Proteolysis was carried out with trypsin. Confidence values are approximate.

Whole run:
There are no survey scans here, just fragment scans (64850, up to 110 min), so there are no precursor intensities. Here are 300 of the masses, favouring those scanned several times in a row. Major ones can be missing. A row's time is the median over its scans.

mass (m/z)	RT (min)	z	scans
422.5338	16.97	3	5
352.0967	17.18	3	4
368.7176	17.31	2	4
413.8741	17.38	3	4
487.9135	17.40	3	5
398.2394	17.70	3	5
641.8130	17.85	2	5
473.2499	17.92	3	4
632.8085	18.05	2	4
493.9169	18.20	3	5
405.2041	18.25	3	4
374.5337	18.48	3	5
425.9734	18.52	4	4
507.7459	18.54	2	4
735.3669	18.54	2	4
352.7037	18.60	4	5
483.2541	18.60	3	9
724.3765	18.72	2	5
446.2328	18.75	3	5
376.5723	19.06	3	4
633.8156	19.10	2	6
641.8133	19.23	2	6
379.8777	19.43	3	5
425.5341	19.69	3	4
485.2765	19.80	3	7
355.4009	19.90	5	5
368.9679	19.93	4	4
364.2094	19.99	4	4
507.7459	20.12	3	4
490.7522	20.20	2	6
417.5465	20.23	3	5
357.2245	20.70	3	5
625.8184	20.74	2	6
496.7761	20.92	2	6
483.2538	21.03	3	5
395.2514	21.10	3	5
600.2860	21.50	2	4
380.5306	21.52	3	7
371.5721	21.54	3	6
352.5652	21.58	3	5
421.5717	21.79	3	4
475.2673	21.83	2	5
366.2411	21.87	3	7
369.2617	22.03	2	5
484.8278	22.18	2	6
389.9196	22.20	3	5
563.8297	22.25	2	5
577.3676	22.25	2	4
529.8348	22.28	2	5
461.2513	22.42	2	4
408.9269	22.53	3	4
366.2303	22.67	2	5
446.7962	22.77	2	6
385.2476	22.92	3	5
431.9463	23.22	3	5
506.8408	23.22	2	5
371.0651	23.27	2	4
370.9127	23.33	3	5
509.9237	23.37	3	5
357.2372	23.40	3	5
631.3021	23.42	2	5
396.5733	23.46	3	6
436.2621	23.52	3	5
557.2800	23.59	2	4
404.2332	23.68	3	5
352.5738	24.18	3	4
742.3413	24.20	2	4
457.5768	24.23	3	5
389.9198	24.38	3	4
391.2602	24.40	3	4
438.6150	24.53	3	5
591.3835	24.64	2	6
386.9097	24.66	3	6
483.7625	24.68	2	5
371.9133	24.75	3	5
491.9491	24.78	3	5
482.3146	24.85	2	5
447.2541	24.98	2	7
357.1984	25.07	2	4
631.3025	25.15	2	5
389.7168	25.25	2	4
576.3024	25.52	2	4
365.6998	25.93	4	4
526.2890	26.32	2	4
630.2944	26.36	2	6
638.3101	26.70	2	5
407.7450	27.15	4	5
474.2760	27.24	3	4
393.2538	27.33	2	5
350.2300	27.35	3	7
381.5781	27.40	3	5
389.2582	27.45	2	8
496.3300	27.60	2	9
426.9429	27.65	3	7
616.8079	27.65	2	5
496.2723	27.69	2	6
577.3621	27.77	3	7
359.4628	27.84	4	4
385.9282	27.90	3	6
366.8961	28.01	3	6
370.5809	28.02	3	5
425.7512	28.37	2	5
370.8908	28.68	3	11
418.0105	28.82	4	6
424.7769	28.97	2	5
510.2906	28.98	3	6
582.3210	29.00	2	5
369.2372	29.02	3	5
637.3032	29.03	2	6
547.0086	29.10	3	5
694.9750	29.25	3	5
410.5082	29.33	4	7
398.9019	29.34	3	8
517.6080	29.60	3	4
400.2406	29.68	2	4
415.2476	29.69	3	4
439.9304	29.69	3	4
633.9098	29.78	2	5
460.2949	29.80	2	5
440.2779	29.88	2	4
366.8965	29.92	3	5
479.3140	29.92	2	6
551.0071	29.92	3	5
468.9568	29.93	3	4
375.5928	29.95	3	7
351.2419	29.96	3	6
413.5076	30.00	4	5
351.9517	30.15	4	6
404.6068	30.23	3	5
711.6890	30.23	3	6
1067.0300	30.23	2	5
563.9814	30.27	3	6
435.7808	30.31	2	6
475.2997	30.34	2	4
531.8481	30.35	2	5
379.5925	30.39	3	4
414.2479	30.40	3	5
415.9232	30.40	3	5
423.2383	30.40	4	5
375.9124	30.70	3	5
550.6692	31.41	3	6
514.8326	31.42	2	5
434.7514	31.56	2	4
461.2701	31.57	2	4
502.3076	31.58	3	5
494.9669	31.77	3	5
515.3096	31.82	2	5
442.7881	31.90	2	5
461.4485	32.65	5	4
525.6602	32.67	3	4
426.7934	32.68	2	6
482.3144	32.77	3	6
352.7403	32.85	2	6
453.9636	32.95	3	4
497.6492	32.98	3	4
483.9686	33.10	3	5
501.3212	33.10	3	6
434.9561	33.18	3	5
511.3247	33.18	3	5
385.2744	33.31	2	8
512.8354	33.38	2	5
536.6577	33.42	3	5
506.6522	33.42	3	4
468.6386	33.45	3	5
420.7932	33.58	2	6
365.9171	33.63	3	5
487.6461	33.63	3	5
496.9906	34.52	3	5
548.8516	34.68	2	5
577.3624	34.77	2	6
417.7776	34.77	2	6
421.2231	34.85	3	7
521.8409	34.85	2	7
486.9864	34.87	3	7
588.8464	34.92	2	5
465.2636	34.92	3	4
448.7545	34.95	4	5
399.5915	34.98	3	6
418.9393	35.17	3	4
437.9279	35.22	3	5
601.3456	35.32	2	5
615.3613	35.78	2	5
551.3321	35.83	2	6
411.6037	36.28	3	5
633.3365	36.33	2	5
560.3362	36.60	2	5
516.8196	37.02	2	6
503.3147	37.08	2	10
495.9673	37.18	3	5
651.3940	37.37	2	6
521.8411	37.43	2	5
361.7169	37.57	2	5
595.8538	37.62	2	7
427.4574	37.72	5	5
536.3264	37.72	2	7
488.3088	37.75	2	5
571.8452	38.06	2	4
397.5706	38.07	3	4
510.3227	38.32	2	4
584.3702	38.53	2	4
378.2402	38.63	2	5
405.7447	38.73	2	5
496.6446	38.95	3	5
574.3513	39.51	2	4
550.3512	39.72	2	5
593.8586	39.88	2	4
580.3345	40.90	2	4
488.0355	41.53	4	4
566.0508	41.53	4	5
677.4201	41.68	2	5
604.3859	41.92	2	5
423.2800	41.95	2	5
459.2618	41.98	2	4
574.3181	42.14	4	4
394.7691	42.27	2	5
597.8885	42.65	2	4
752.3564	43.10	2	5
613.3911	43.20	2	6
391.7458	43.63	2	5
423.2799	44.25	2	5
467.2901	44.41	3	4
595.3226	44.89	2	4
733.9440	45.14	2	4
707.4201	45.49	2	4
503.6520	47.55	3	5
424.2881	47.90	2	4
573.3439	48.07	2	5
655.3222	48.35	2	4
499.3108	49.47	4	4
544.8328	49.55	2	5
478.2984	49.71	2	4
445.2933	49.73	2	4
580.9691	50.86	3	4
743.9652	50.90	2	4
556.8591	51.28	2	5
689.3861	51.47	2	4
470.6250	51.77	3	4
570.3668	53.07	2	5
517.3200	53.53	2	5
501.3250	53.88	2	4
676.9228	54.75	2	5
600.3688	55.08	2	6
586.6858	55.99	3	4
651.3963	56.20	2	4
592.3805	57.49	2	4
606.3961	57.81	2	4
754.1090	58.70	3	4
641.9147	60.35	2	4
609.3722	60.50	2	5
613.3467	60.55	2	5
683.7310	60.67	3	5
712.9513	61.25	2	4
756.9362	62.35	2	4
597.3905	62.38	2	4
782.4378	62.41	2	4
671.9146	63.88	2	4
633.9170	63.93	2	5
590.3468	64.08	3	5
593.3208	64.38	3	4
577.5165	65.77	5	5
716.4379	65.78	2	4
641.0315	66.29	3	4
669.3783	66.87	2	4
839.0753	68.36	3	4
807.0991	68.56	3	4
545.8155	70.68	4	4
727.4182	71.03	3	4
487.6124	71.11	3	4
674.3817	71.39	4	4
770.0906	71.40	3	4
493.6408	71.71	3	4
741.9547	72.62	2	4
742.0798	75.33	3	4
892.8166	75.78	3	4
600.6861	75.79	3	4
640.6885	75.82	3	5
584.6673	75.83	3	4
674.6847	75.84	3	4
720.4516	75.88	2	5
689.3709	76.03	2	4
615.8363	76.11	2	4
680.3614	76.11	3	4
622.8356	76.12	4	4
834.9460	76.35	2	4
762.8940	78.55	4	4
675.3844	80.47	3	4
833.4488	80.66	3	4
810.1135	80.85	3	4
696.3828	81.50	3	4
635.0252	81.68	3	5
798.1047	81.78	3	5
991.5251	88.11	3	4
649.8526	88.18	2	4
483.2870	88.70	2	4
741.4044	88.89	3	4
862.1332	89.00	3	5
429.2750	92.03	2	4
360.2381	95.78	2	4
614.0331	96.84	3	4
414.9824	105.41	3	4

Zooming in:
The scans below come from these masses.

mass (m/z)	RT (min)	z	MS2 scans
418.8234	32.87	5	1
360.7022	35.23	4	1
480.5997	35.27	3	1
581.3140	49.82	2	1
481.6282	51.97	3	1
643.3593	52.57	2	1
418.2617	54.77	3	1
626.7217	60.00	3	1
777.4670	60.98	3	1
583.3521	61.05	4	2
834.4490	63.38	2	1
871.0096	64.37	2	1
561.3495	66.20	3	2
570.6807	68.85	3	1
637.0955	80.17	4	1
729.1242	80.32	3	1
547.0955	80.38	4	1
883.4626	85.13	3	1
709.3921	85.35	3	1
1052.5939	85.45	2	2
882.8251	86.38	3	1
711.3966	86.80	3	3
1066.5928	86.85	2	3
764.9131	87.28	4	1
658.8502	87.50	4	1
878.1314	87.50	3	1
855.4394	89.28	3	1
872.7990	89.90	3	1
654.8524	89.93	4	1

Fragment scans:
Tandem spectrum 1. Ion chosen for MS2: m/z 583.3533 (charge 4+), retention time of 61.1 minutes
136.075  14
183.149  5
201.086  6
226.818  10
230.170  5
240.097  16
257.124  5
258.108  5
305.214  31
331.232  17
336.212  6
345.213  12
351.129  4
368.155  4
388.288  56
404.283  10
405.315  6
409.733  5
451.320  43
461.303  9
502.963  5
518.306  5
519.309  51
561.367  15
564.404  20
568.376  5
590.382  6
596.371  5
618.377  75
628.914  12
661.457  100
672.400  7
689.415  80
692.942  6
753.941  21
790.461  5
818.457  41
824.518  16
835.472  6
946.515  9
Ion assignments: y1+ +K[TMTpro] 451.320, y2+ +L 564.404, y3+ +P 661.457, y3++ 331.232, y4+ +Y 824.518, y5++ +K[TMTpro] 628.914, y6++ +Q 692.942, b1+ +[TMTpro]-V 404.283, b2+ +D 519.309, b3+ +V 618.377, b4+ +A 689.415, b5+ +E 818.457, b6+ +Q 946.515, b8++ +QK[TMTpro] 753.941, b9++ +Y 835.472, a3+ 590.382, a5+ 790.461, int(AE) 201.086, int(EQ-H2O) 240.097, int(QQ) 257.124, int(EQ) 258.108, int(QK[TMTpro]) 561.367, int(K[TMTpro]Y-CO) 568.376, int(K[TMTpro]Y) 596.371, imm(Y) 136.075, cleaved tag 305.214
Peptide: [TMTpro]-VDVAEQQK[TMTpro]YPLK[TMTpro]
Estimated confidence: 0.99

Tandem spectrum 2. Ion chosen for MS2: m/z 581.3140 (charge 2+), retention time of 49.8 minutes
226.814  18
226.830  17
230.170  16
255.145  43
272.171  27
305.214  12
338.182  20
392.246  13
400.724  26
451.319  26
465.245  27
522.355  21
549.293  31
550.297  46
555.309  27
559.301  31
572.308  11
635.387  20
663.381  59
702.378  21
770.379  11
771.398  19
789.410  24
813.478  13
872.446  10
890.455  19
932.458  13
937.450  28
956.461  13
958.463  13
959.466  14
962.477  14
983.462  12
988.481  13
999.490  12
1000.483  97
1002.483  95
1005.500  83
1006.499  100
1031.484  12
Ion assignments: y2+ +PR 272.171, y6+ 770.379, b1+ +[TMTpro]-S 392.246, b2+ +Y 555.309, b3+ +F 702.378, b4+ +S 789.410, b5+ +T 890.455, y2-NH3+ 255.145, b4-H2O+ 771.398, b5-H2O+ 872.446, p-H2O++ 572.308, cleaved tag 305.214
Peptide: [TMTpro]-SYFSTPR
Estimated confidence: 0.99

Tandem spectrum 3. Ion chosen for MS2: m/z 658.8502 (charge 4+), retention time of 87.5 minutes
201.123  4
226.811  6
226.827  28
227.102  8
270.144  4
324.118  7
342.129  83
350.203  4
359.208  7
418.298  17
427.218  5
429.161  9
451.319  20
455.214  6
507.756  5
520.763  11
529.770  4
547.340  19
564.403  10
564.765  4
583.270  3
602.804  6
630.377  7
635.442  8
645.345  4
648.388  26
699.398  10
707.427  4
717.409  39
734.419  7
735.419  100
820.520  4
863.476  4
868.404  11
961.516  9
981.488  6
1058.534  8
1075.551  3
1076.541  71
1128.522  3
Ion assignments: y1+ +K[TMTpro] 451.319, y2+ +L 564.403, y3+ +A 635.442, y5+ +GQ 820.520, b5+ 868.404, b6+ +L 981.488, b7+ +M[Oxidation] 1128.522
Peptide: [TMTpro]-MTDSELM[Oxidation]QLSEQVGQALK[TMTpro]
Estimated confidence: 0.90

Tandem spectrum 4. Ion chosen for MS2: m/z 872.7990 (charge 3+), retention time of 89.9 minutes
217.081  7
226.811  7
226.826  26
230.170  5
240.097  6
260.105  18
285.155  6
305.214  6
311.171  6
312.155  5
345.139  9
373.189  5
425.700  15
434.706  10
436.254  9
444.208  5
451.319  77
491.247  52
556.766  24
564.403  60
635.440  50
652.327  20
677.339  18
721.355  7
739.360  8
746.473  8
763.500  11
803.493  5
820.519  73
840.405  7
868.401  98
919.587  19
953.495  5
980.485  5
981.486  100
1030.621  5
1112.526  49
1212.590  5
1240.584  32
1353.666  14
Compared with scan 3, the neutral mass is about 16.00 Da lighter. Recurring here: that scan's b5+, b6+, y1+, y2+, y3+ and y5+. Moved by the same mass: scan 3's b7+ to 1112.526.
Ion assignments: y1+ +K[TMTpro] 451.319, y2+ +L 564.403, y3+ +A 635.440, y4+ +Q 763.500, y5+ +G 820.519, y6+ +V 919.587, b1+ +[TMTpro]-M 436.254, b3+ +TD 652.327, b4+ +S 739.360, b5+ +E 868.401, b6+ +L 981.486, b7+ +M 1112.526, b8+ +Q 1240.584, b9+ +L 1353.666, y4-NH3+ 746.473, y5-NH3+ 803.493, y7-NH3+ 1030.621, b4-H2O+ 721.355, a5+ 840.405, a6+ 953.495, a8+ 1212.590, int(TD) 217.081, int(MQ) 260.105, int(QVG) 285.155, int(SEQ) 345.139, int(LMQ) 373.189, int(SEQV) 444.208, cleaved tag 305.214
Peptide: [TMTpro]-MTDSELMQLSEQVGQALK[TMTpro]
Estimated confidence: 0.99

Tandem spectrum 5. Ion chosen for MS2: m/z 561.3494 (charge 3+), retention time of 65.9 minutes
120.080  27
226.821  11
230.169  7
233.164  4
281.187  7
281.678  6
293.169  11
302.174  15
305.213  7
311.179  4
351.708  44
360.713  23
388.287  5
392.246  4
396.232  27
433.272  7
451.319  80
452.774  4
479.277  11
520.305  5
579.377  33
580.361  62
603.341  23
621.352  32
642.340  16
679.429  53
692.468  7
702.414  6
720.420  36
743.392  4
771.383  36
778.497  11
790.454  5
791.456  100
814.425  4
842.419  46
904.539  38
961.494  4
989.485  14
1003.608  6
Ion assignments: y1+ +K[TMTpro] 451.319, y2+ +E 580.361, y3+ +V 679.429, y4+ +V 778.497, b1+ +[TMTpro]-Q 433.272, b2+ +S 520.305, b3+ +T 621.352, b4+ +V 720.420, b5+ +A 791.456, b6+ +L 904.539, b7+ +V 1003.608, y2-H2O++ 281.678, b3-H2O+ 603.341, b4-H2O+ 702.414, cleaved tag 305.213
Peptide: [TMTpro]-QSTVALVVEK[TMTpro]
Estimated confidence: 0.99

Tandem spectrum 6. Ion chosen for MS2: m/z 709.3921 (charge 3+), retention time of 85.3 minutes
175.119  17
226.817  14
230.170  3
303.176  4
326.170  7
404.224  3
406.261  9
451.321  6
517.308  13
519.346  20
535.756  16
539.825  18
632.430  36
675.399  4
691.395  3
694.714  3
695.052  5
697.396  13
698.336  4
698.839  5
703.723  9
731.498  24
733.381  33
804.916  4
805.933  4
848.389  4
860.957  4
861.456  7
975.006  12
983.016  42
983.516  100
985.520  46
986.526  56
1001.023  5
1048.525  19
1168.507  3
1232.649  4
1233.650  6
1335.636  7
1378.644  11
Ion assignments: y1+ +R 175.119, y2+ +Q 303.176, y3+ +T 404.224, y4+ +L 517.308, y6+ +SE 733.381, y9+ +ISD 1048.525, y12++ +PID[Cation:Na] 698.336, y15++ +ILV 860.957, b1+ +[TMTpro]-T 406.261, b2+ +I 519.346, b3+ +L 632.430, b4+ +V 731.498, y10-NH3+ 1168.507, y12-NH3+ 1378.644, p-NH3+++ 703.723, y12++ 13C 698.839, y15++ 13C 861.456
Peptide: [TMTpro]-TILVPIDISDSELTQR + a sodium ion in place of a proton (+21.982 Da) (site open)
Estimated confidence: 0.90

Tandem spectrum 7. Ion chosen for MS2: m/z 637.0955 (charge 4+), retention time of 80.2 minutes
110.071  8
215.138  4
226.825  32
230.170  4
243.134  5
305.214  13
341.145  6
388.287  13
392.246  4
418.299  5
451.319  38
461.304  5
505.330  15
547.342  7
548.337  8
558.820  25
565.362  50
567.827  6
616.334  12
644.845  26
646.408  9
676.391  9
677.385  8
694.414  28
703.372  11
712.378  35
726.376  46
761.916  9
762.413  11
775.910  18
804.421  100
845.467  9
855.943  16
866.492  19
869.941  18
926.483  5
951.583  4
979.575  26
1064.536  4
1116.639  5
Ion assignments: y1+ +K[TMTpro] 451.319, y2+ +N 565.362, y16++ 1064.536, b1+ +[TMTpro]-L 418.299, b2+ +E 547.342, b3+ +V 646.408, b5+ +YG 866.492, b6+ +I 979.575, b7+ +H 1116.639, b7++ 558.820, b8++ +N[Deamidated] 616.334, b9++ +G 644.845, b10++ +Y 726.376, b11++ +V 775.910, b12++ +G 804.421, b13++ +M 869.941, b14++ +I 926.483, y2-NH3+ 548.337, y3-H2O+ 676.391, a6+ 951.583, int(IE-CO) 215.138, int(IE) 243.134, imm(H) 110.071, cleaved tag 305.214
Peptide: [TMTpro]-LEVYGIHN[Deamidated]GYVGMIENK[TMTpro]
Estimated confidence: 0.99

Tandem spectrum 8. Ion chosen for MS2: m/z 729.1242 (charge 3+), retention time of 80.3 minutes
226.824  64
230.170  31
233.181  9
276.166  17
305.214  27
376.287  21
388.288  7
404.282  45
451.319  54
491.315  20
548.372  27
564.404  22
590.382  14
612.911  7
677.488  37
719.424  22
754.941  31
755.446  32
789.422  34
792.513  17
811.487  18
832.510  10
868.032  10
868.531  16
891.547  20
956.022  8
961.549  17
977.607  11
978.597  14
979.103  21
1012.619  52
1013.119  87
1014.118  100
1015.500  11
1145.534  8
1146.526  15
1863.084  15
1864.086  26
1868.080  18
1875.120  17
Ion assignments: y1+ +K[TMTpro] 451.319, y2+ +L 564.404, y3+ +L 677.488, y4+ +D 792.513, y5++ +K[TMTpro] 612.911, y10++ 891.547, b1+ +[TMTpro]-V 404.282, b2+ +S 491.315, b3+ +V 590.382, b4+ +E 719.424, b5+ +L 832.510, b6+ +E 961.549, b8++ +K[TMTpro]D 754.941, b9++ +L 811.487, b10++ +L 868.032, a1+ 376.287, cleaved tag 305.214, b8++ 13C 755.446, b10++ 13C 868.531
Peptide: [TMTpro]-VSVELEK[TMTpro]DLLK[TMTpro]
Estimated confidence: 0.99

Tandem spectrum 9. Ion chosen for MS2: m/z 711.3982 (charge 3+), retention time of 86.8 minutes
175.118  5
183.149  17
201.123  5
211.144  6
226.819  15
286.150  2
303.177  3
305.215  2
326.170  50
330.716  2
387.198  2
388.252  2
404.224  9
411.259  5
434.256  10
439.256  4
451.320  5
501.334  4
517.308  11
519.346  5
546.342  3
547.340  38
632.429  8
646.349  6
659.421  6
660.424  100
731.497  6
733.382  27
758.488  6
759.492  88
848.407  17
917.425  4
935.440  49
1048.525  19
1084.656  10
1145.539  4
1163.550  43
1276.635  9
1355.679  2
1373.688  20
Compared with scan 6, the neutral mass is about 6.02 Da heavier. Shared peaks include scan 6's y1+, y2+, y3+, y4+, y6+ and y9+.
Ion assignments: y1+ +R 175.118, y2+ +Q 303.177, y3+ +T 404.224, y4+ +L 517.308, y5+ +E 646.349, y6+ +S 733.382, y7+ +D 848.407, y8+ +S 935.440, y9+ +I 1048.525, y10+ +D 1163.550, y11+ +I 1276.635, y12+ +P 1373.688, b1+ +[TMTpro]-T[Formyl] 434.256, b2+ +I 547.340, b3+ +L 660.424, b4+ +V 759.492, b7+ +PID 1084.656, y2-NH3+ 286.150, y3-NH3+ 387.198, y8-H2O+ 917.425, y10-H2O+ 1145.539, y12-H2O+ 1355.679, a2+ 519.346, a3+ 632.429, a4+ 731.497, int(PI-CO) 183.149, int(IS) 201.123, int(PI) 211.144, int(PID) 326.170, int(PIDI) 439.256, cleaved tag 305.215
Peptide: [TMTpro]-T[Formyl]ILVPIDISDSELTQR
Estimated confidence: 0.90

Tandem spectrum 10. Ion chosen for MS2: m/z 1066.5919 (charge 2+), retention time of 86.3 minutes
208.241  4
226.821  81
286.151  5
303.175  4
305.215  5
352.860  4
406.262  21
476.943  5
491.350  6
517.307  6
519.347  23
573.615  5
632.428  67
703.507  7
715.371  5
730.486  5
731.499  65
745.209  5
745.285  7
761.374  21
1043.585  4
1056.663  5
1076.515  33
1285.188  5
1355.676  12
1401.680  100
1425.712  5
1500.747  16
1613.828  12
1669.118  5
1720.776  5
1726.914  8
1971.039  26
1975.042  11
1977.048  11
Relative to scan 6, this peptide measures about 6.01 Da heavier. The peaks in common include that scan's b1+, b2+, b3+, b4+, y2+ and y4+.
Ion assignments: y2+ +QR 303.175, y4+ +LT 517.307, y6+ +S[Formyl]E 761.374, y9+ +ISD 1076.515, y12+ +PID 1401.680, y13+ +V 1500.747, y14+ +L 1613.828, y15+ +I 1726.914, b1+ +[TMTpro]-T 406.262, b2+ +I 519.347, b3+ +L 632.428, b4+ +V 731.499, b7+ +PID 1056.663, y2-NH3+ 286.151, a2+ 491.350, cleaved tag 305.215
Peptide: [TMTpro]-TILVPIDISDS[Formyl]ELTQR
Estimated confidence: 0.85

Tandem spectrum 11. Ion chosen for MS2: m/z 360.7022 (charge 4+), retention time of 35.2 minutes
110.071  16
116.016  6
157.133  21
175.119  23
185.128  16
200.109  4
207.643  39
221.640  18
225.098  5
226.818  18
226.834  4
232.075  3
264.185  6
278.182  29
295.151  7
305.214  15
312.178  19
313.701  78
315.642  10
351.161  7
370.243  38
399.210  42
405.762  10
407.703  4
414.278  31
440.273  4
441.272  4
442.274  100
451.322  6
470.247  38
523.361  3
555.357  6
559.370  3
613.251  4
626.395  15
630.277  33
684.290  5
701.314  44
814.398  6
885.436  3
Ion assignments: y1+ +R 175.119, y2+ +H 312.178, y3+ +S 399.210, y3++ 200.109, y4+ +A 470.247, y5+ +C[Carbamidomethyl] 630.277, y5++ 315.642, y6+ +A 701.314, y6++ 351.161, y7+ +L 814.398, y7++ 407.703, y8+ +A 885.436, b1+ +[TMTpro]-H 442.274, b1++ 221.640, b2+ +I 555.357, b2++ 278.182, b3+ +A 626.395, b3++ 313.701, b4++ +L 370.243, b5++ +A 405.762, y2-NH3+ 295.151, y5-NH3+ 613.251, y6-NH3+ 684.290, a1+ 414.278, int(IA-CO) 157.133, int(IA) 185.128, int(SH) 225.098, int(AC[Carbamidomethyl]) 232.075, imm(H) 110.071, cleaved tag 305.214
Peptide: [TMTpro]-HIALAC[Carbamidomethyl]ASHR
Estimated confidence: 0.99

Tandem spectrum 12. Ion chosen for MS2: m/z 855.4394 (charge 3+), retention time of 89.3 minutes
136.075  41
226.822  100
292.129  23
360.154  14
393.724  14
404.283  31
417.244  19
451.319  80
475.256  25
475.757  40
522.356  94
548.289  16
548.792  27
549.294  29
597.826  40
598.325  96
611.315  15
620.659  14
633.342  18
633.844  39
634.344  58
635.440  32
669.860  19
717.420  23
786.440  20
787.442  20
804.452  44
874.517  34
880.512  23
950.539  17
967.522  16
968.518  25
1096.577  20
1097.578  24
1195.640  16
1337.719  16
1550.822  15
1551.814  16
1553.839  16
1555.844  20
Ion assignments: y5+ 611.315, b1+ +[TMTpro]-V 404.283, b5+ 874.517, imm(Y) 136.075
Peptide: [TMTpro]-VLLEDYPFDGAMLNASSVYR
Estimated confidence: 0.60
Probable co-eluting peptide: [TMTpro]-VQNASYQVAAYLADEIAK[TMTpro] [z=3] - y1+ 451.319, y2+ 522.356, y3+ 635.440, b4+ 717.420, b5+ 804.452, b6+ 967.522

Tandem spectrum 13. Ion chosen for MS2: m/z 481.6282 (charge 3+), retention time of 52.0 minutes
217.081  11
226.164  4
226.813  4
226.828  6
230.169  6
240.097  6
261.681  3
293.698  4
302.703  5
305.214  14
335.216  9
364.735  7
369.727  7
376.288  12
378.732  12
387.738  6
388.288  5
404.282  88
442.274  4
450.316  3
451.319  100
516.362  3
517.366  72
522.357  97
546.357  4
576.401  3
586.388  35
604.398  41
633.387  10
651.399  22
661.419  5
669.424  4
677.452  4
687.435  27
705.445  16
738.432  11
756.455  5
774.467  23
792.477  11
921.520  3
Ion assignments: y1+ +K[TMTpro] 451.319, y1++ 226.164, y2+ +A 522.357, y2++ 261.681, y3+ +E 651.399, y4+ +S 738.432, b1+ +[TMTpro]-V 404.282, b2+ +L 517.366, b3+ +S 604.398, b4+ +T 705.445, b5+ +S 792.477, b6+ +E 921.520, y3-H2O+ 633.387, b3-H2O+ 586.388, b4-H2O+ 687.435, b5-H2O+ 774.467, a1+ 376.288, a3+ 576.401, a4+ 677.452, int(SE) 217.081, cleaved tag 305.214
Peptide: [TMTpro]-VLSTSEAK[TMTpro]
Estimated confidence: 0.99

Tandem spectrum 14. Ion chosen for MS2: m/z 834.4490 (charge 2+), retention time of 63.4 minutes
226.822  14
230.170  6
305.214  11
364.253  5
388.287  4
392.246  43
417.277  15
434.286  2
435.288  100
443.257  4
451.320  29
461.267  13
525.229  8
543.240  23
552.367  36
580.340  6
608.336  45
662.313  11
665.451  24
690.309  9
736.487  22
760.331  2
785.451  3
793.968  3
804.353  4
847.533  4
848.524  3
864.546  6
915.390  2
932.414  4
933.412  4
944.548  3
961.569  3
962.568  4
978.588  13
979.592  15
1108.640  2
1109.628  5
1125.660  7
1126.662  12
Ion assignments: y1+ +K[TMTpro] 451.320, y2+ +T 552.367, y3+ +L 665.451, y4+ +A 736.487, y5+ +Q 864.546, y6+ +N 978.588, y7+ +F 1125.660, b1+ +[TMTpro]-S 392.246, b2+ +C[Trioxidation] 543.240, b3+ +F 690.309, b4+ +N 804.353, b5+ +Q 932.414, y6-NH3+ 961.569, y7-NH3+ 1108.640, b2-H2O+ 525.229, b5-NH3+ 915.390, a1+ 364.253, a3+ 662.313, cleaved tag 305.214, b5+ 13C 933.412, y6+ 13C 979.592
Peptide: [TMTpro]-SC[Trioxidation]FNQALTK[TMTpro]
Estimated confidence: 0.90

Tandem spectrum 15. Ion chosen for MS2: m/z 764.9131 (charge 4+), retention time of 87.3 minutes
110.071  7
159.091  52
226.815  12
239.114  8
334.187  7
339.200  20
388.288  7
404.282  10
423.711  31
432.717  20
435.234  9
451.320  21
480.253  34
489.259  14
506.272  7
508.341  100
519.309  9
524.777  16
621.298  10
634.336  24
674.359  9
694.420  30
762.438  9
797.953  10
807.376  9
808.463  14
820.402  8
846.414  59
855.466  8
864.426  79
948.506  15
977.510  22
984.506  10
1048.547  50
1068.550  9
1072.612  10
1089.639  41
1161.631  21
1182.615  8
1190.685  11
Ion assignments: y1+ +K[TMTpro] 451.320, y2+ +G 508.341, y3+ +W 694.420, y4+ +N 808.463, y7+ +PAL 1089.639, y8+ +T 1190.685, y11++ +PVH 762.438, y12++ +A 797.953, y13++ +D 855.466, y14++ +W 948.506, b1+ +[TMTpro]-V 404.282, b2+ +D 519.309, b3+ +D 634.336, b5+ +ET 864.426, b6+ +L 977.510, b7+ +A 1048.547, b8+ +L 1161.631, b15++ 984.506, b17++ +PA 1068.550, y3-NH3++ 339.200, y7-NH3+ 1072.612, b5-H2O+ 846.414, int(HT) 239.114, int(PVH) 334.187, int(PVHT) 435.234, imm(H) 110.071, imm(W) 159.091
Peptide: [TMTpro]-VDDETLALWDAPVHTPALNWGK[TMTpro]
Estimated confidence: 0.99

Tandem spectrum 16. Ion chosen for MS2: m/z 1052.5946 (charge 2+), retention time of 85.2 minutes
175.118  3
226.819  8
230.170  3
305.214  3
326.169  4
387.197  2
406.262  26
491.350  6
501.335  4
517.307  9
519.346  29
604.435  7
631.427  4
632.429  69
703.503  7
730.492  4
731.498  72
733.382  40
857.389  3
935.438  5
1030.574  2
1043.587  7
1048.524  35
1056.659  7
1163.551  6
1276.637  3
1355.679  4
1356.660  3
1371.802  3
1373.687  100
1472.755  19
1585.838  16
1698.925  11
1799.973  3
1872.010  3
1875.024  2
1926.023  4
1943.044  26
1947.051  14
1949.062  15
Relative to scan 6, the neutral mass is about 21.98 Da lighter. Shared peaks include that scan's b1+, b2+, b3+, b4+, y1+, y4+, y6+ and y9+.
Ion assignments: y1+ +R 175.118, y4+ +LTQ 517.307, y6+ +SE 733.382, y8+ +SD 935.438, y9+ +I 1048.524, y10+ +D 1163.551, y11+ +I 1276.637, y12+ +P 1373.687, y13+ +V 1472.755, y14+ +L 1585.838, y15+ +I 1698.925, b1+ +[TMTpro]-T 406.262, b2+ +I 519.346, b3+ +L 632.429, b4+ +V 731.498, b7+ +PID 1056.659, b10+ +ISD 1371.802, y3-NH3+ 387.197, y12-H2O+ 1355.679, y12-NH3+ 1356.660, b2-H2O+ 501.335, a2+ 491.350, a3+ 604.435, a4+ 703.503, p-H2O++ 1043.587, int(PID) 326.169, cleaved tag 305.214
Peptide: [TMTpro]-TILVPIDISDSELTQR
Estimated confidence: 0.99

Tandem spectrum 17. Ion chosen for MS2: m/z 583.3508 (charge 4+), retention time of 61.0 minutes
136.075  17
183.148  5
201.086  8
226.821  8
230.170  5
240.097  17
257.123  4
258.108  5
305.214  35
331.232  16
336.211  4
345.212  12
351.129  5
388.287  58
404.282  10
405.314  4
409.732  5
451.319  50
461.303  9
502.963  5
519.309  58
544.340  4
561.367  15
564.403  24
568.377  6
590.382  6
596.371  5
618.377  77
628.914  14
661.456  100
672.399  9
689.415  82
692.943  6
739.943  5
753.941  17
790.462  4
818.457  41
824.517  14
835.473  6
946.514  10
Same precursor as scan 1 and at about the same time. Recurring here: scan 1's b9++, y1+, y2+, y3+, y3++, y4+, y5++ and y6++.
Ion assignments: y1+ +K[TMTpro] 451.319, y2+ +L 564.403, y3+ +P 661.456, y3++ 331.232, y4+ +Y 824.517, y5++ +K[TMTpro] 628.914, y6++ +Q 692.943, b1+ +[TMTpro]-V 404.282, b2+ +D 519.309, b3+ +V 618.377, b4+ +A 689.415, b5+ +E 818.457, b6+ +Q 946.514, b8++ +QK[TMTpro] 753.941, b9++ +Y 835.473, a3+ 590.382, a5+ 790.462, int(AE) 201.086, int(EQ-H2O) 240.097, int(QQ) 257.123, int(EQ) 258.108, int(QK[TMTpro]) 561.367, int(K[TMTpro]Y-CO) 568.377, int(K[TMTpro]Y) 596.371, imm(Y) 136.075, cleaved tag 305.214
Peptide: [TMTpro]-VDVAEQQK[TMTpro]YPLK[TMTpro]
Estimated confidence: 0.99

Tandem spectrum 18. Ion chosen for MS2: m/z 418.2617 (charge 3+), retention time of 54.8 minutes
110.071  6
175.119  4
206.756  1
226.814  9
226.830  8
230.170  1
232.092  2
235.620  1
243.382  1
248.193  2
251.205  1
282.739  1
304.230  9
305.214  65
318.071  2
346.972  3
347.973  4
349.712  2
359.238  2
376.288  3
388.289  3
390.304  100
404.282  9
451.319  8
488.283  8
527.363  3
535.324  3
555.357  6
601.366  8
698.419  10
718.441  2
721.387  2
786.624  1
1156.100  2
Ion assignments: y1+ +R 175.119, y3+ +AL 359.238, y4+ +E 488.283, y5+ +I 601.366, y6+ +P 698.419, y6++ 349.712, b2+ +[TMTpro]-LH 555.357, a1+ 390.304, a2+ 527.363, imm(H) 110.071, cleaved tag 305.214
Peptide: [TMTpro]-LHPIEALR
Estimated confidence: 0.99

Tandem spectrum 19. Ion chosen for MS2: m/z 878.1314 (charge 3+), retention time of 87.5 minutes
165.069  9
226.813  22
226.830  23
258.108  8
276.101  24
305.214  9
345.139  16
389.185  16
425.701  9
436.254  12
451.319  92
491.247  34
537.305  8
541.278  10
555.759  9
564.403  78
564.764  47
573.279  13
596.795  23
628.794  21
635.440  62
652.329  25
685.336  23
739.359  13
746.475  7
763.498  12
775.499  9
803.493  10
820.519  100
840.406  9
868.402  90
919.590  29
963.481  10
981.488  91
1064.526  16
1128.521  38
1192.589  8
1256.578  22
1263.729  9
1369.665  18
The same neutral mass as scan 3, at another charge and at about the same time. Recurring here: that scan's b5+, b6+, b7+, y1+, y2+, y3+ and y5+.
Ion assignments: y1+ +K[TMTpro] 451.319, y2+ +L 564.403, y3+ +A 635.440, y4+ +Q 763.498, y5+ +G 820.519, y6+ +V 919.590, y9+ +SEQ 1263.729, b1+ +[TMTpro]-M 436.254, b2+ +T 537.305, b3+ +D 652.329, b4+ +S 739.359, b5+ +E 868.402, b6+ +L 981.488, b7+ +M[Oxidation] 1128.521, b8+ +Q 1256.578, b9+ +L 1369.665, y4-NH3+ 746.475, y5-NH3+ 803.493, b6-H2O+ 963.481, b7-CH4SO+ 1064.526, b8-CH4SO+ 1192.589, a5+ 840.406, int(EQ) 258.108, int(M[Oxidation]Q) 276.101, int(SEQ) 345.139, int(LM[Oxidation]Q) 389.185, cleaved tag 305.214
Peptide: [TMTpro]-MTDSELM[Oxidation]QLSEQVGQALK[TMTpro]
Estimated confidence: 0.99

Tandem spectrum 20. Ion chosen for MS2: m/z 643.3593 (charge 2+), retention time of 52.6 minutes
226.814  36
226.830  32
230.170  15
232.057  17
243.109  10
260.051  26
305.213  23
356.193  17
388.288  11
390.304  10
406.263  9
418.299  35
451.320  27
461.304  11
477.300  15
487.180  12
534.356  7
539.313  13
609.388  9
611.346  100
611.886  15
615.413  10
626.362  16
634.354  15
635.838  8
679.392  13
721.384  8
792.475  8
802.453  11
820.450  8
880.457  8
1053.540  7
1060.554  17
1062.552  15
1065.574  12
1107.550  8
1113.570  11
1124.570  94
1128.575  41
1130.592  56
Ion assignments: y8+ 880.457, b1+ +[TMTpro]-T 406.263, b4+ +VSS 679.392, b5+ +I 792.475, p-H2O++ 634.354, cleaved tag 305.213
Peptide: [TMTpro]-TVSSIMTSR
Estimated confidence: 0.90

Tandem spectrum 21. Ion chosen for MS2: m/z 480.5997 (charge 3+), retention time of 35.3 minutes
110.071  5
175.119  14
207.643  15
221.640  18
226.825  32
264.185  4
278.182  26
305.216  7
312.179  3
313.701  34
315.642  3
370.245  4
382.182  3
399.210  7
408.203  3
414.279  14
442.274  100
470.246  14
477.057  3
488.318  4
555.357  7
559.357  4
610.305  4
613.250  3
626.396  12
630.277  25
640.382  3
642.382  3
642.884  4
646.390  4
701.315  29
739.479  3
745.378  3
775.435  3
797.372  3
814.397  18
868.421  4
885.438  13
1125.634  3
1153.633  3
The same neutral mass as scan 11, in a different charge state and at about the same time. Shared peaks include that scan's y2+, y3+, y4+, y5+, y5++, y6+, y7+ and y8+.
Ion assignments: y1+ +R 175.119, y2+ +H 312.179, y3+ +S 399.210, y4+ +A 470.246, y5+ +C[Carbamidomethyl] 630.277, y5++ 315.642, y6+ +A 701.315, y7+ +L 814.397, y8+ +A 885.438, b1+ +[TMTpro]-H 442.274, b1++ 221.640, b2+ +I 555.357, b2++ 278.182, b3+ +A 626.396, b3++ 313.701, b4+ +L 739.479, b4++ 370.245, y3-NH3+ 382.182, y5-NH3+ 613.250, y7-NH3+ 797.372, a1+ 414.279, imm(H) 110.071, cleaved tag 305.216
Peptide: [TMTpro]-HIALAC[Carbamidomethyl]ASHR
Estimated confidence: 0.99

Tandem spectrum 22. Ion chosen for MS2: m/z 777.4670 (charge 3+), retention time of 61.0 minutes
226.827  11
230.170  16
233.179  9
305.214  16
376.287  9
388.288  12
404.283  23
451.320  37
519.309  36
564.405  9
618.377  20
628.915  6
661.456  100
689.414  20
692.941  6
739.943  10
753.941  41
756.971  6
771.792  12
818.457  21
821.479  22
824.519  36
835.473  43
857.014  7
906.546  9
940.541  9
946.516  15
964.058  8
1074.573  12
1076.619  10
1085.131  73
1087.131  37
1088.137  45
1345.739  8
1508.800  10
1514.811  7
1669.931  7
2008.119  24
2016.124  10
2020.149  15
Same neutral mass as scan 1, in a different charge state and at about the same time. Shared peaks include that scan's b8++, b9++, y1+, y2+, y3+, y4+, y5++ and y6++.
Ion assignments: y1+ +K[TMTpro] 451.320, y2+ +L 564.405, y3+ +P 661.456, y4+ +Y 824.519, y5++ +K[TMTpro] 628.915, y6++ +Q 692.941, y7++ +Q 756.971, y9++ +AE 857.014, y10++ +V 906.546, y11++ +D 964.058, b1+ +[TMTpro]-V 404.283, b2+ +D 519.309, b3+ +V 618.377, b4+ +A 689.414, b5+ +E 818.457, b6+ +Q 946.516, b7+ +Q 1074.573, b8++ +K[TMTpro] 753.941, b9+ +Y 1669.931, b9++ 835.473, b11++ +PL 940.541, a1+ 376.287, p-NH3+++ 771.792, int(QK[TMTpro]YP) 821.479, cleaved tag 305.214
Peptide: [TMTpro]-VDVAEQQK[TMTpro]YPLK[TMTpro]
Estimated confidence: 0.99

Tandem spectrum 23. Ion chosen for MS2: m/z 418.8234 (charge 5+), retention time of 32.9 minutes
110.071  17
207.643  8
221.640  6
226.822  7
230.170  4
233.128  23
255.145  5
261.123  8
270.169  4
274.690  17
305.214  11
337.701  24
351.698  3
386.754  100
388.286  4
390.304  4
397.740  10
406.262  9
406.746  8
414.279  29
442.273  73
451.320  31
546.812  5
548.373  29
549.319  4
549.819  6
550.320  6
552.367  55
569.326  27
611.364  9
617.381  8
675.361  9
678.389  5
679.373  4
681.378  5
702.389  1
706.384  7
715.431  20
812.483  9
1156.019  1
Ion assignments: y1+ +K[TMTpro] 451.320, y2+ +P 548.373, y2++ 274.690, y4+ +YT 812.483, y4++ 406.746, y4-H2O++ 397.740, cleaved tag 305.214
Peptide: [TMTpro]-QPNADIGMM[Oxidation]YTPK[TMTpro]
Estimated confidence: 0.25
Also possible: [TMTpro]-QPNADIGM[Oxidation]MYTPK[TMTpro] (confidence 0.20)
Same sequence; the site is what is uncertain.

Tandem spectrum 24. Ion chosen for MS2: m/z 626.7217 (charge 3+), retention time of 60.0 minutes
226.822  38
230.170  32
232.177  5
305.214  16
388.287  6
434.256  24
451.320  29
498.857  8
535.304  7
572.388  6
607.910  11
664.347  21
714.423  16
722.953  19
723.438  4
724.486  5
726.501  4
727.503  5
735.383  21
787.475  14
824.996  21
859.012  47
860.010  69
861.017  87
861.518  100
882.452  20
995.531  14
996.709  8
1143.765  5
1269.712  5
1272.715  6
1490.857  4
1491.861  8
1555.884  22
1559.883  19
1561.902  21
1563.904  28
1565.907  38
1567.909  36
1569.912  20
Ion assignments: y1+ +K[TMTpro] 451.320, y3+ +LK[TMTpro] 996.709, y3++ 498.857, y4+ +F 1143.765, y4++ 572.388, y5++ +A 607.910, y7++ +TE 722.953, b1+ +[TMTpro]-E 434.256, b2+ +T 535.304, b3+ +E 664.347, b4+ +A 735.383, b5+ +F 882.452, b6+ +L 995.531, b7++ +K[TMTpro] 714.423, cleaved tag 305.214
Peptide: [TMTpro]-ETEAFLK[TMTpro]K[TMTpro]
Estimated confidence: 0.99

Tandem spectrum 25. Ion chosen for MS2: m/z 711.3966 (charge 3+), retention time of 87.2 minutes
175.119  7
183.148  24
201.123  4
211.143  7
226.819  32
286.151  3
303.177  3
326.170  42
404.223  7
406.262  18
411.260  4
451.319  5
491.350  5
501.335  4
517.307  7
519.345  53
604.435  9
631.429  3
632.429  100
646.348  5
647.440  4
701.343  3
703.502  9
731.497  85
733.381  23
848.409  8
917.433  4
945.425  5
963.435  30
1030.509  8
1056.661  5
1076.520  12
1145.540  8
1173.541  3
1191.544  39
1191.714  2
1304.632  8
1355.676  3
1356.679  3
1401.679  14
Same neutral mass as scan 10, at another charge. A modification may sit on another residue here, which would move the fragments between the two sites. The peaks in common include scan 10's b2+, b3+, b4+, b7+, y2+, y4+, y9+ and y12+.
Ion assignments: y1+ +R 175.119, y2+ +Q 303.177, y3+ +T 404.223, y4+ +L 517.307, y5+ +E 646.348, y6+ +S 733.381, y7+ +D 848.409, y8+ +S[Formyl] 963.435, y9+ +I 1076.520, y10+ +D 1191.544, y11+ +I 1304.632, y12+ +P 1401.679, y12++ 701.343, b1+ +[TMTpro]-T 406.262, b2+ +I 519.345, b3+ +L 632.429, b4+ +V 731.497, b7+ +PID 1056.661, y2-NH3+ 286.151, y8-H2O+ 945.425, y10-H2O+ 1173.541, b2-H2O+ 501.335, a2+ 491.350, a3+ 604.435, a4+ 703.502, int(PI-CO) 183.148, int(PI) 211.143, int(PID) 326.170
Peptide: [TMTpro]-TILVPIDIS[Formyl]DSELTQR
Estimated confidence: 0.90

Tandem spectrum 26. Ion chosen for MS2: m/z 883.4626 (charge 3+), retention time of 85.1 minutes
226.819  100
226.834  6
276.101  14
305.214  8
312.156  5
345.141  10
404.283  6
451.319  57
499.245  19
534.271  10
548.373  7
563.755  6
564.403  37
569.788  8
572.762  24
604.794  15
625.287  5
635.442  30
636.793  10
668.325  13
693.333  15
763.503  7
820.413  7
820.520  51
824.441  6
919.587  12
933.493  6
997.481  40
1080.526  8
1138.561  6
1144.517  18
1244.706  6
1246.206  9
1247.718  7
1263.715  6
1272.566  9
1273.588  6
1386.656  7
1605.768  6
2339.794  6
Against scan 19, this peptide measures about 15.99 Da heavier. The peaks in common include that scan's y1+, y2+, y3+, y4+, y5+, y6+ and y9+. Shifted by that mass: scan 19's b3+ to 668.325, b6+ to 997.481, b7+ to 1144.517, b8+ to 1272.566.
Ion assignments: y1+ +K[TMTpro] 451.319, y2+ +L 564.403, y3+ +A 635.442, y4+ +Q 763.503, y5+ +G 820.520, y6+ +V 919.587, y9+ +SEQ 1263.715, b3+ +[TMTpro]-M[Oxidation]TD 668.325, b6+ +SEL 997.481, b7+ +M[Oxidation] 1144.517, b8+ +Q 1272.566, int(M[Oxidation]Q) 276.101, int(SEQ) 345.141, cleaved tag 305.214
Peptide: [TMTpro]-M[Oxidation]TDSELM[Oxidation]QLSEQVGQALK[TMTpro]
Estimated confidence: 0.99

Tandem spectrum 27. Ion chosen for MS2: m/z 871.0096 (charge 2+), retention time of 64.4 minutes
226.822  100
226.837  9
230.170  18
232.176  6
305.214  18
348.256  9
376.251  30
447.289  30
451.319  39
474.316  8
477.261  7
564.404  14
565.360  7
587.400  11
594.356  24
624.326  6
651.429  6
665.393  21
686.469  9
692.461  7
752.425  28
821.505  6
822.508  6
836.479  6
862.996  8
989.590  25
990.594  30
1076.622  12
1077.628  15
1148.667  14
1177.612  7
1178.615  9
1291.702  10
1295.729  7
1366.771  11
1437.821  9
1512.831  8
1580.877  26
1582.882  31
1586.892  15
Ion assignments: y1+ +K[TMTpro] 451.319, y2+ +L 564.404, y3+ +Q 692.461, y4+ +E 821.505, y6+ +PA 989.590, y7+ +S 1076.622, b1+ +[TMTpro]-A 376.251, b2+ +A 447.289, b3+ +F 594.356, b4+ +A 665.393, b5+ +S 752.425, b9+ 1177.612, a1+ 348.256, cleaved tag 305.214, y4+ 13C 822.508, y6+ 13C 990.594, y7+ 13C 1077.628, b9+ 13C 1178.615
Peptide: [TMTpro]-AAFASPAEQLK[TMTpro]
Estimated confidence: 0.99

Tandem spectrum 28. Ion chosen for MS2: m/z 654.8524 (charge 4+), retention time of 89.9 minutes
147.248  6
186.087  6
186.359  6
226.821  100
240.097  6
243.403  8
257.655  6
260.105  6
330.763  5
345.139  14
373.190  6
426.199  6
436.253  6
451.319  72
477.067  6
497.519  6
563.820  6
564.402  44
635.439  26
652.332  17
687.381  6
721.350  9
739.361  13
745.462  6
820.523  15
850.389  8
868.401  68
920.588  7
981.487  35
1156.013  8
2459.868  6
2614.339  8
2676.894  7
The same neutral mass as scan 4, in a different charge state and at about the same time. Recurring here: scan 4's b3+, b4+, b5+, b6+, y1+, y2+, y3+ and y5+.
Ion assignments: y1+ +K[TMTpro] 451.319, y2+ +L 564.402, y3+ +A 635.439, y5+ +GQ 820.523, b1+ +[TMTpro]-M 436.253, b3+ +TD 652.332, b4+ +S 739.361, b5+ +E 868.401, b6+ +L 981.487, b4-H2O+ 721.350, b5-H2O+ 850.389, int(GQ) 186.087, int(MQ) 260.105, int(SEQ) 345.139, int(LMQ) 373.190
Peptide: [TMTpro]-MTDSELMQLSEQVGQALK[TMTpro]
Estimated confidence: 0.99

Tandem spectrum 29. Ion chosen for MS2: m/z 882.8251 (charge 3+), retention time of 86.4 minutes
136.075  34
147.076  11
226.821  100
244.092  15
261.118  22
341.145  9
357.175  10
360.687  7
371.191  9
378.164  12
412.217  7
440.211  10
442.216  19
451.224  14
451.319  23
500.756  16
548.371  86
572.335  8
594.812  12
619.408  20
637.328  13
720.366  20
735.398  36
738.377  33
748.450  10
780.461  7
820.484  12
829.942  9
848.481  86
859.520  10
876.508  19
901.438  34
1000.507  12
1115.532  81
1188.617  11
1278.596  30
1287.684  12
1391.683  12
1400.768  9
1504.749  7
Ion assignments: y1+ +K[TMTpro] 451.319, y2+ +P 548.371, y3+ +A 619.408, y4+ +E 748.450, y6+ +GA 876.508, b3+ +[TMTpro]-D[Dehydrated]GI 572.335, b4+ +Y 735.398, b5+ +L 848.481, b9+ 1188.617, b10+ +V 1287.684, b11+ +I 1400.768, a5+ 820.484, int(EGG) 244.092, int(PEGG) 341.145, int(IQE) 371.191, int(PEGGV) 440.211, imm(Y) 136.075
Peptide: [TMTpro]-D[Dehydrated]GIYLPEGGVIQEIGAEAPK[TMTpro]
Estimated confidence: 0.85

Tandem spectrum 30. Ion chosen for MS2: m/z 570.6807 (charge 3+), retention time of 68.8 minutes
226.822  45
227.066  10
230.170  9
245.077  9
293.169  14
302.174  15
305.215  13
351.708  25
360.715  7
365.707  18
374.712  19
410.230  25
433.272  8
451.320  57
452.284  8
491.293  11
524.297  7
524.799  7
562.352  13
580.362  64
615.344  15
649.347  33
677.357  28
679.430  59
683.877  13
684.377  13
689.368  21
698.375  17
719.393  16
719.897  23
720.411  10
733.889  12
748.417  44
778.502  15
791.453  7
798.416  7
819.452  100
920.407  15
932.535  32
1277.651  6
Against scan 5, this peptide measures about 27.99 Da heavier. Shared peaks include scan 5's b1+, y1+, y2+, y3+ and y4+. Shifted by that mass: scan 5's b3+ to 649.347, b4+ to 748.417, b5+ to 819.452, b6+ to 932.535.
Ion assignments: y1+ +K[TMTpro] 451.320, y2+ +E 580.362, y3+ +V 679.430, y4+ +V 778.502, b1+ +[TMTpro]-Q 433.272, b3+ +S[Formyl]T 649.347, b4+ +V 748.417, b5+ +A 819.452, b6+ +L 932.535, y2-H2O+ 562.352, a5+ 791.453, cleaved tag 305.215
Peptide: [TMTpro]-QS[Formyl]TVALVVEK[TMTpro]
Estimated confidence: 0.55
Also possible: [TMTpro]-QST[Formyl]VALVVEK[TMTpro] (confidence 0.35)
Same sequence; the site is what is uncertain.

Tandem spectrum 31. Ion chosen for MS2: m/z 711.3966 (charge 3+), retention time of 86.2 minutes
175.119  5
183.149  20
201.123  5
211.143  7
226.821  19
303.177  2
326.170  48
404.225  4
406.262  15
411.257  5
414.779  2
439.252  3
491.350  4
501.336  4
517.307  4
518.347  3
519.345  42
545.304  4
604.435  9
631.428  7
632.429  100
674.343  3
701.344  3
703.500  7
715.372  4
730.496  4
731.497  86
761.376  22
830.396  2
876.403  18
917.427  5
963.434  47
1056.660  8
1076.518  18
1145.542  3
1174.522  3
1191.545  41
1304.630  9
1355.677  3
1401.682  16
The same precursor as scan 25. A modification may sit on another residue here, which would move the fragments between the two sites. The peaks in common include that scan's y3+, y4+, y8+, y9+, y10+, y11+, y12+ and y12++.
Ion assignments: y1+ +R 175.119, y2+ +Q 303.177, y3+ +T 404.225, y4+ +L 517.307, y6+ +S[Formyl]E 761.376, y7+ +D 876.403, y8+ +S 963.434, y9+ +I 1076.518, y10+ +D 1191.545, y11+ +I 1304.630, y12+ +P 1401.682, y12++ 701.344, b1+ +[TMTpro]-T 406.262, b2+ +I 519.345, b3+ +L 632.429, b4+ +V 731.497, b7+ +PID 1056.660, y10-NH3+ 1174.522, b2-H2O+ 501.336, a2+ 491.350, a3+ 604.435, a4+ 703.500, int(PI-CO) 183.149, int(IS) 201.123, int(PI) 211.143, int(PID) 326.170, int(PIDI) 439.252
Peptide: [TMTpro]-TILVPIDISDS[Formyl]ELTQR
Estimated confidence: 0.55
Also possible: [TMTpro]-TILVPIDISDSELT[Formyl]QR (confidence 0.10)
Same sequence; the site is what is uncertain.

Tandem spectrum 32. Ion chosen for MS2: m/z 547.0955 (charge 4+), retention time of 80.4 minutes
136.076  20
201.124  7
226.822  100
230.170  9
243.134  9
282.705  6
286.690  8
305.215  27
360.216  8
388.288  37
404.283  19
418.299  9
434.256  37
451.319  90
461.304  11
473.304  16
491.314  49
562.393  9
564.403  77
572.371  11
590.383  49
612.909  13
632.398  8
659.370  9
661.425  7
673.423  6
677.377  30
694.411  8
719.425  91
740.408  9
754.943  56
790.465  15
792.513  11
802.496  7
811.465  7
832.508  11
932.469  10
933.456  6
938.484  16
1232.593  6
Same neutral mass as scan 8, in a different charge state and at about the same time. Shared peaks include that scan's b3+, b4+, b5+, b8++, y1+, y2+, y4+ and y5++.
Ion assignments: y1+ +K[TMTpro] 451.319, y2+ +L 564.403, y2++ 282.705, y4+ +DL 792.513, y5++ +K[TMTpro] 612.909, b1+ +[TMTpro]-V 404.283, b2+ +S 491.314, b3+ +V 590.383, b4+ +E 719.425, b5+ +L 832.508, b8++ +EK[TMTpro]D 754.943, b2-H2O+ 473.304, b3-H2O+ 572.371, a3+ 562.393, int(EL) 243.134, int(EK[TMTpro]D-H2O) 659.370, int(EK[TMTpro]D) 677.377, int(LEK[TMTpro]D) 790.465, cleaved tag 305.215
Peptide: [TMTpro]-VSVELEK[TMTpro]DLLK[TMTpro]
Estimated confidence: 0.99

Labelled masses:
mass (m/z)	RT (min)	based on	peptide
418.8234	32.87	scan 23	[TMTpro]-QPNADIGMM[Oxidation]YTPK[TMTpro] (only a guess)
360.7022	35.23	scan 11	[TMTpro]-HIALAC[Carbamidomethyl]ASHR
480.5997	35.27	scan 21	[TMTpro]-HIALAC[Carbamidomethyl]ASHR
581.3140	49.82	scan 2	[TMTpro]-SYFSTPR
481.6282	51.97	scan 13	[TMTpro]-VLSTSEAK[TMTpro]
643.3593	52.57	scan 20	[TMTpro]-TVSSIMTSR
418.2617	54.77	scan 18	[TMTpro]-LHPIEALR
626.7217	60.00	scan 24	[TMTpro]-ETEAFLK[TMTpro]K[TMTpro]
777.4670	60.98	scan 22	[TMTpro]-VDVAEQQK[TMTpro]YPLK[TMTpro]
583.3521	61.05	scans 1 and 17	[TMTpro]-VDVAEQQK[TMTpro]YPLK[TMTpro]
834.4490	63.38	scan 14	[TMTpro]-SC[Trioxidation]FNQALTK[TMTpro]
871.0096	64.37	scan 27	[TMTpro]-AAFASPAEQLK[TMTpro]
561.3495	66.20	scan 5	[TMTpro]-QSTVALVVEK[TMTpro]
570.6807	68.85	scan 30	[TMTpro]-QS[Formyl]TVALVVEK[TMTpro] (site uncertain)
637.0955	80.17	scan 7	[TMTpro]-LEVYGIHN[Deamidated]GYVGMIENK[TMTpro]
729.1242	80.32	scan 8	[TMTpro]-VSVELEK[TMTpro]DLLK[TMTpro]
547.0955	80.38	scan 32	[TMTpro]-VSVELEK[TMTpro]DLLK[TMTpro]
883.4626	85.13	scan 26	[TMTpro]-M[Oxidation]TDSELM[Oxidation]QLSEQVGQALK[TMTpro]
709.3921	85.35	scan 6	[TMTpro]-TILVPIDISDSELTQR with a sodium ion in place of a proton (+21.982 Da) (unlocalised)
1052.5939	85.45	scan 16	[TMTpro]-TILVPIDISDSELTQR
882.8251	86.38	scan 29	[TMTpro]-D[Dehydrated]GIYLPEGGVIQEIGAEAPK[TMTpro]
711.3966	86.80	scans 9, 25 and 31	[TMTpro]-TILVPIDIS[Formyl]DSELTQR
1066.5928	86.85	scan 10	[TMTpro]-TILVPIDISDS[Formyl]ELTQR
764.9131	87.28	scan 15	[TMTpro]-VDDETLALWDAPVHTPALNWGK[TMTpro]
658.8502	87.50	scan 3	[TMTpro]-MTDSELM[Oxidation]QLSEQVGQALK[TMTpro]
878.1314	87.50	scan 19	[TMTpro]-MTDSELM[Oxidation]QLSEQVGQALK[TMTpro]
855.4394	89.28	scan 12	[TMTpro]-VLLEDYPFDGAMLNASSVYR (uncertain)
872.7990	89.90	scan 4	[TMTpro]-MTDSELMQLSEQVGQALK[TMTpro]
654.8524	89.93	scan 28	[TMTpro]-MTDSELMQLSEQVGQALK[TMTpro]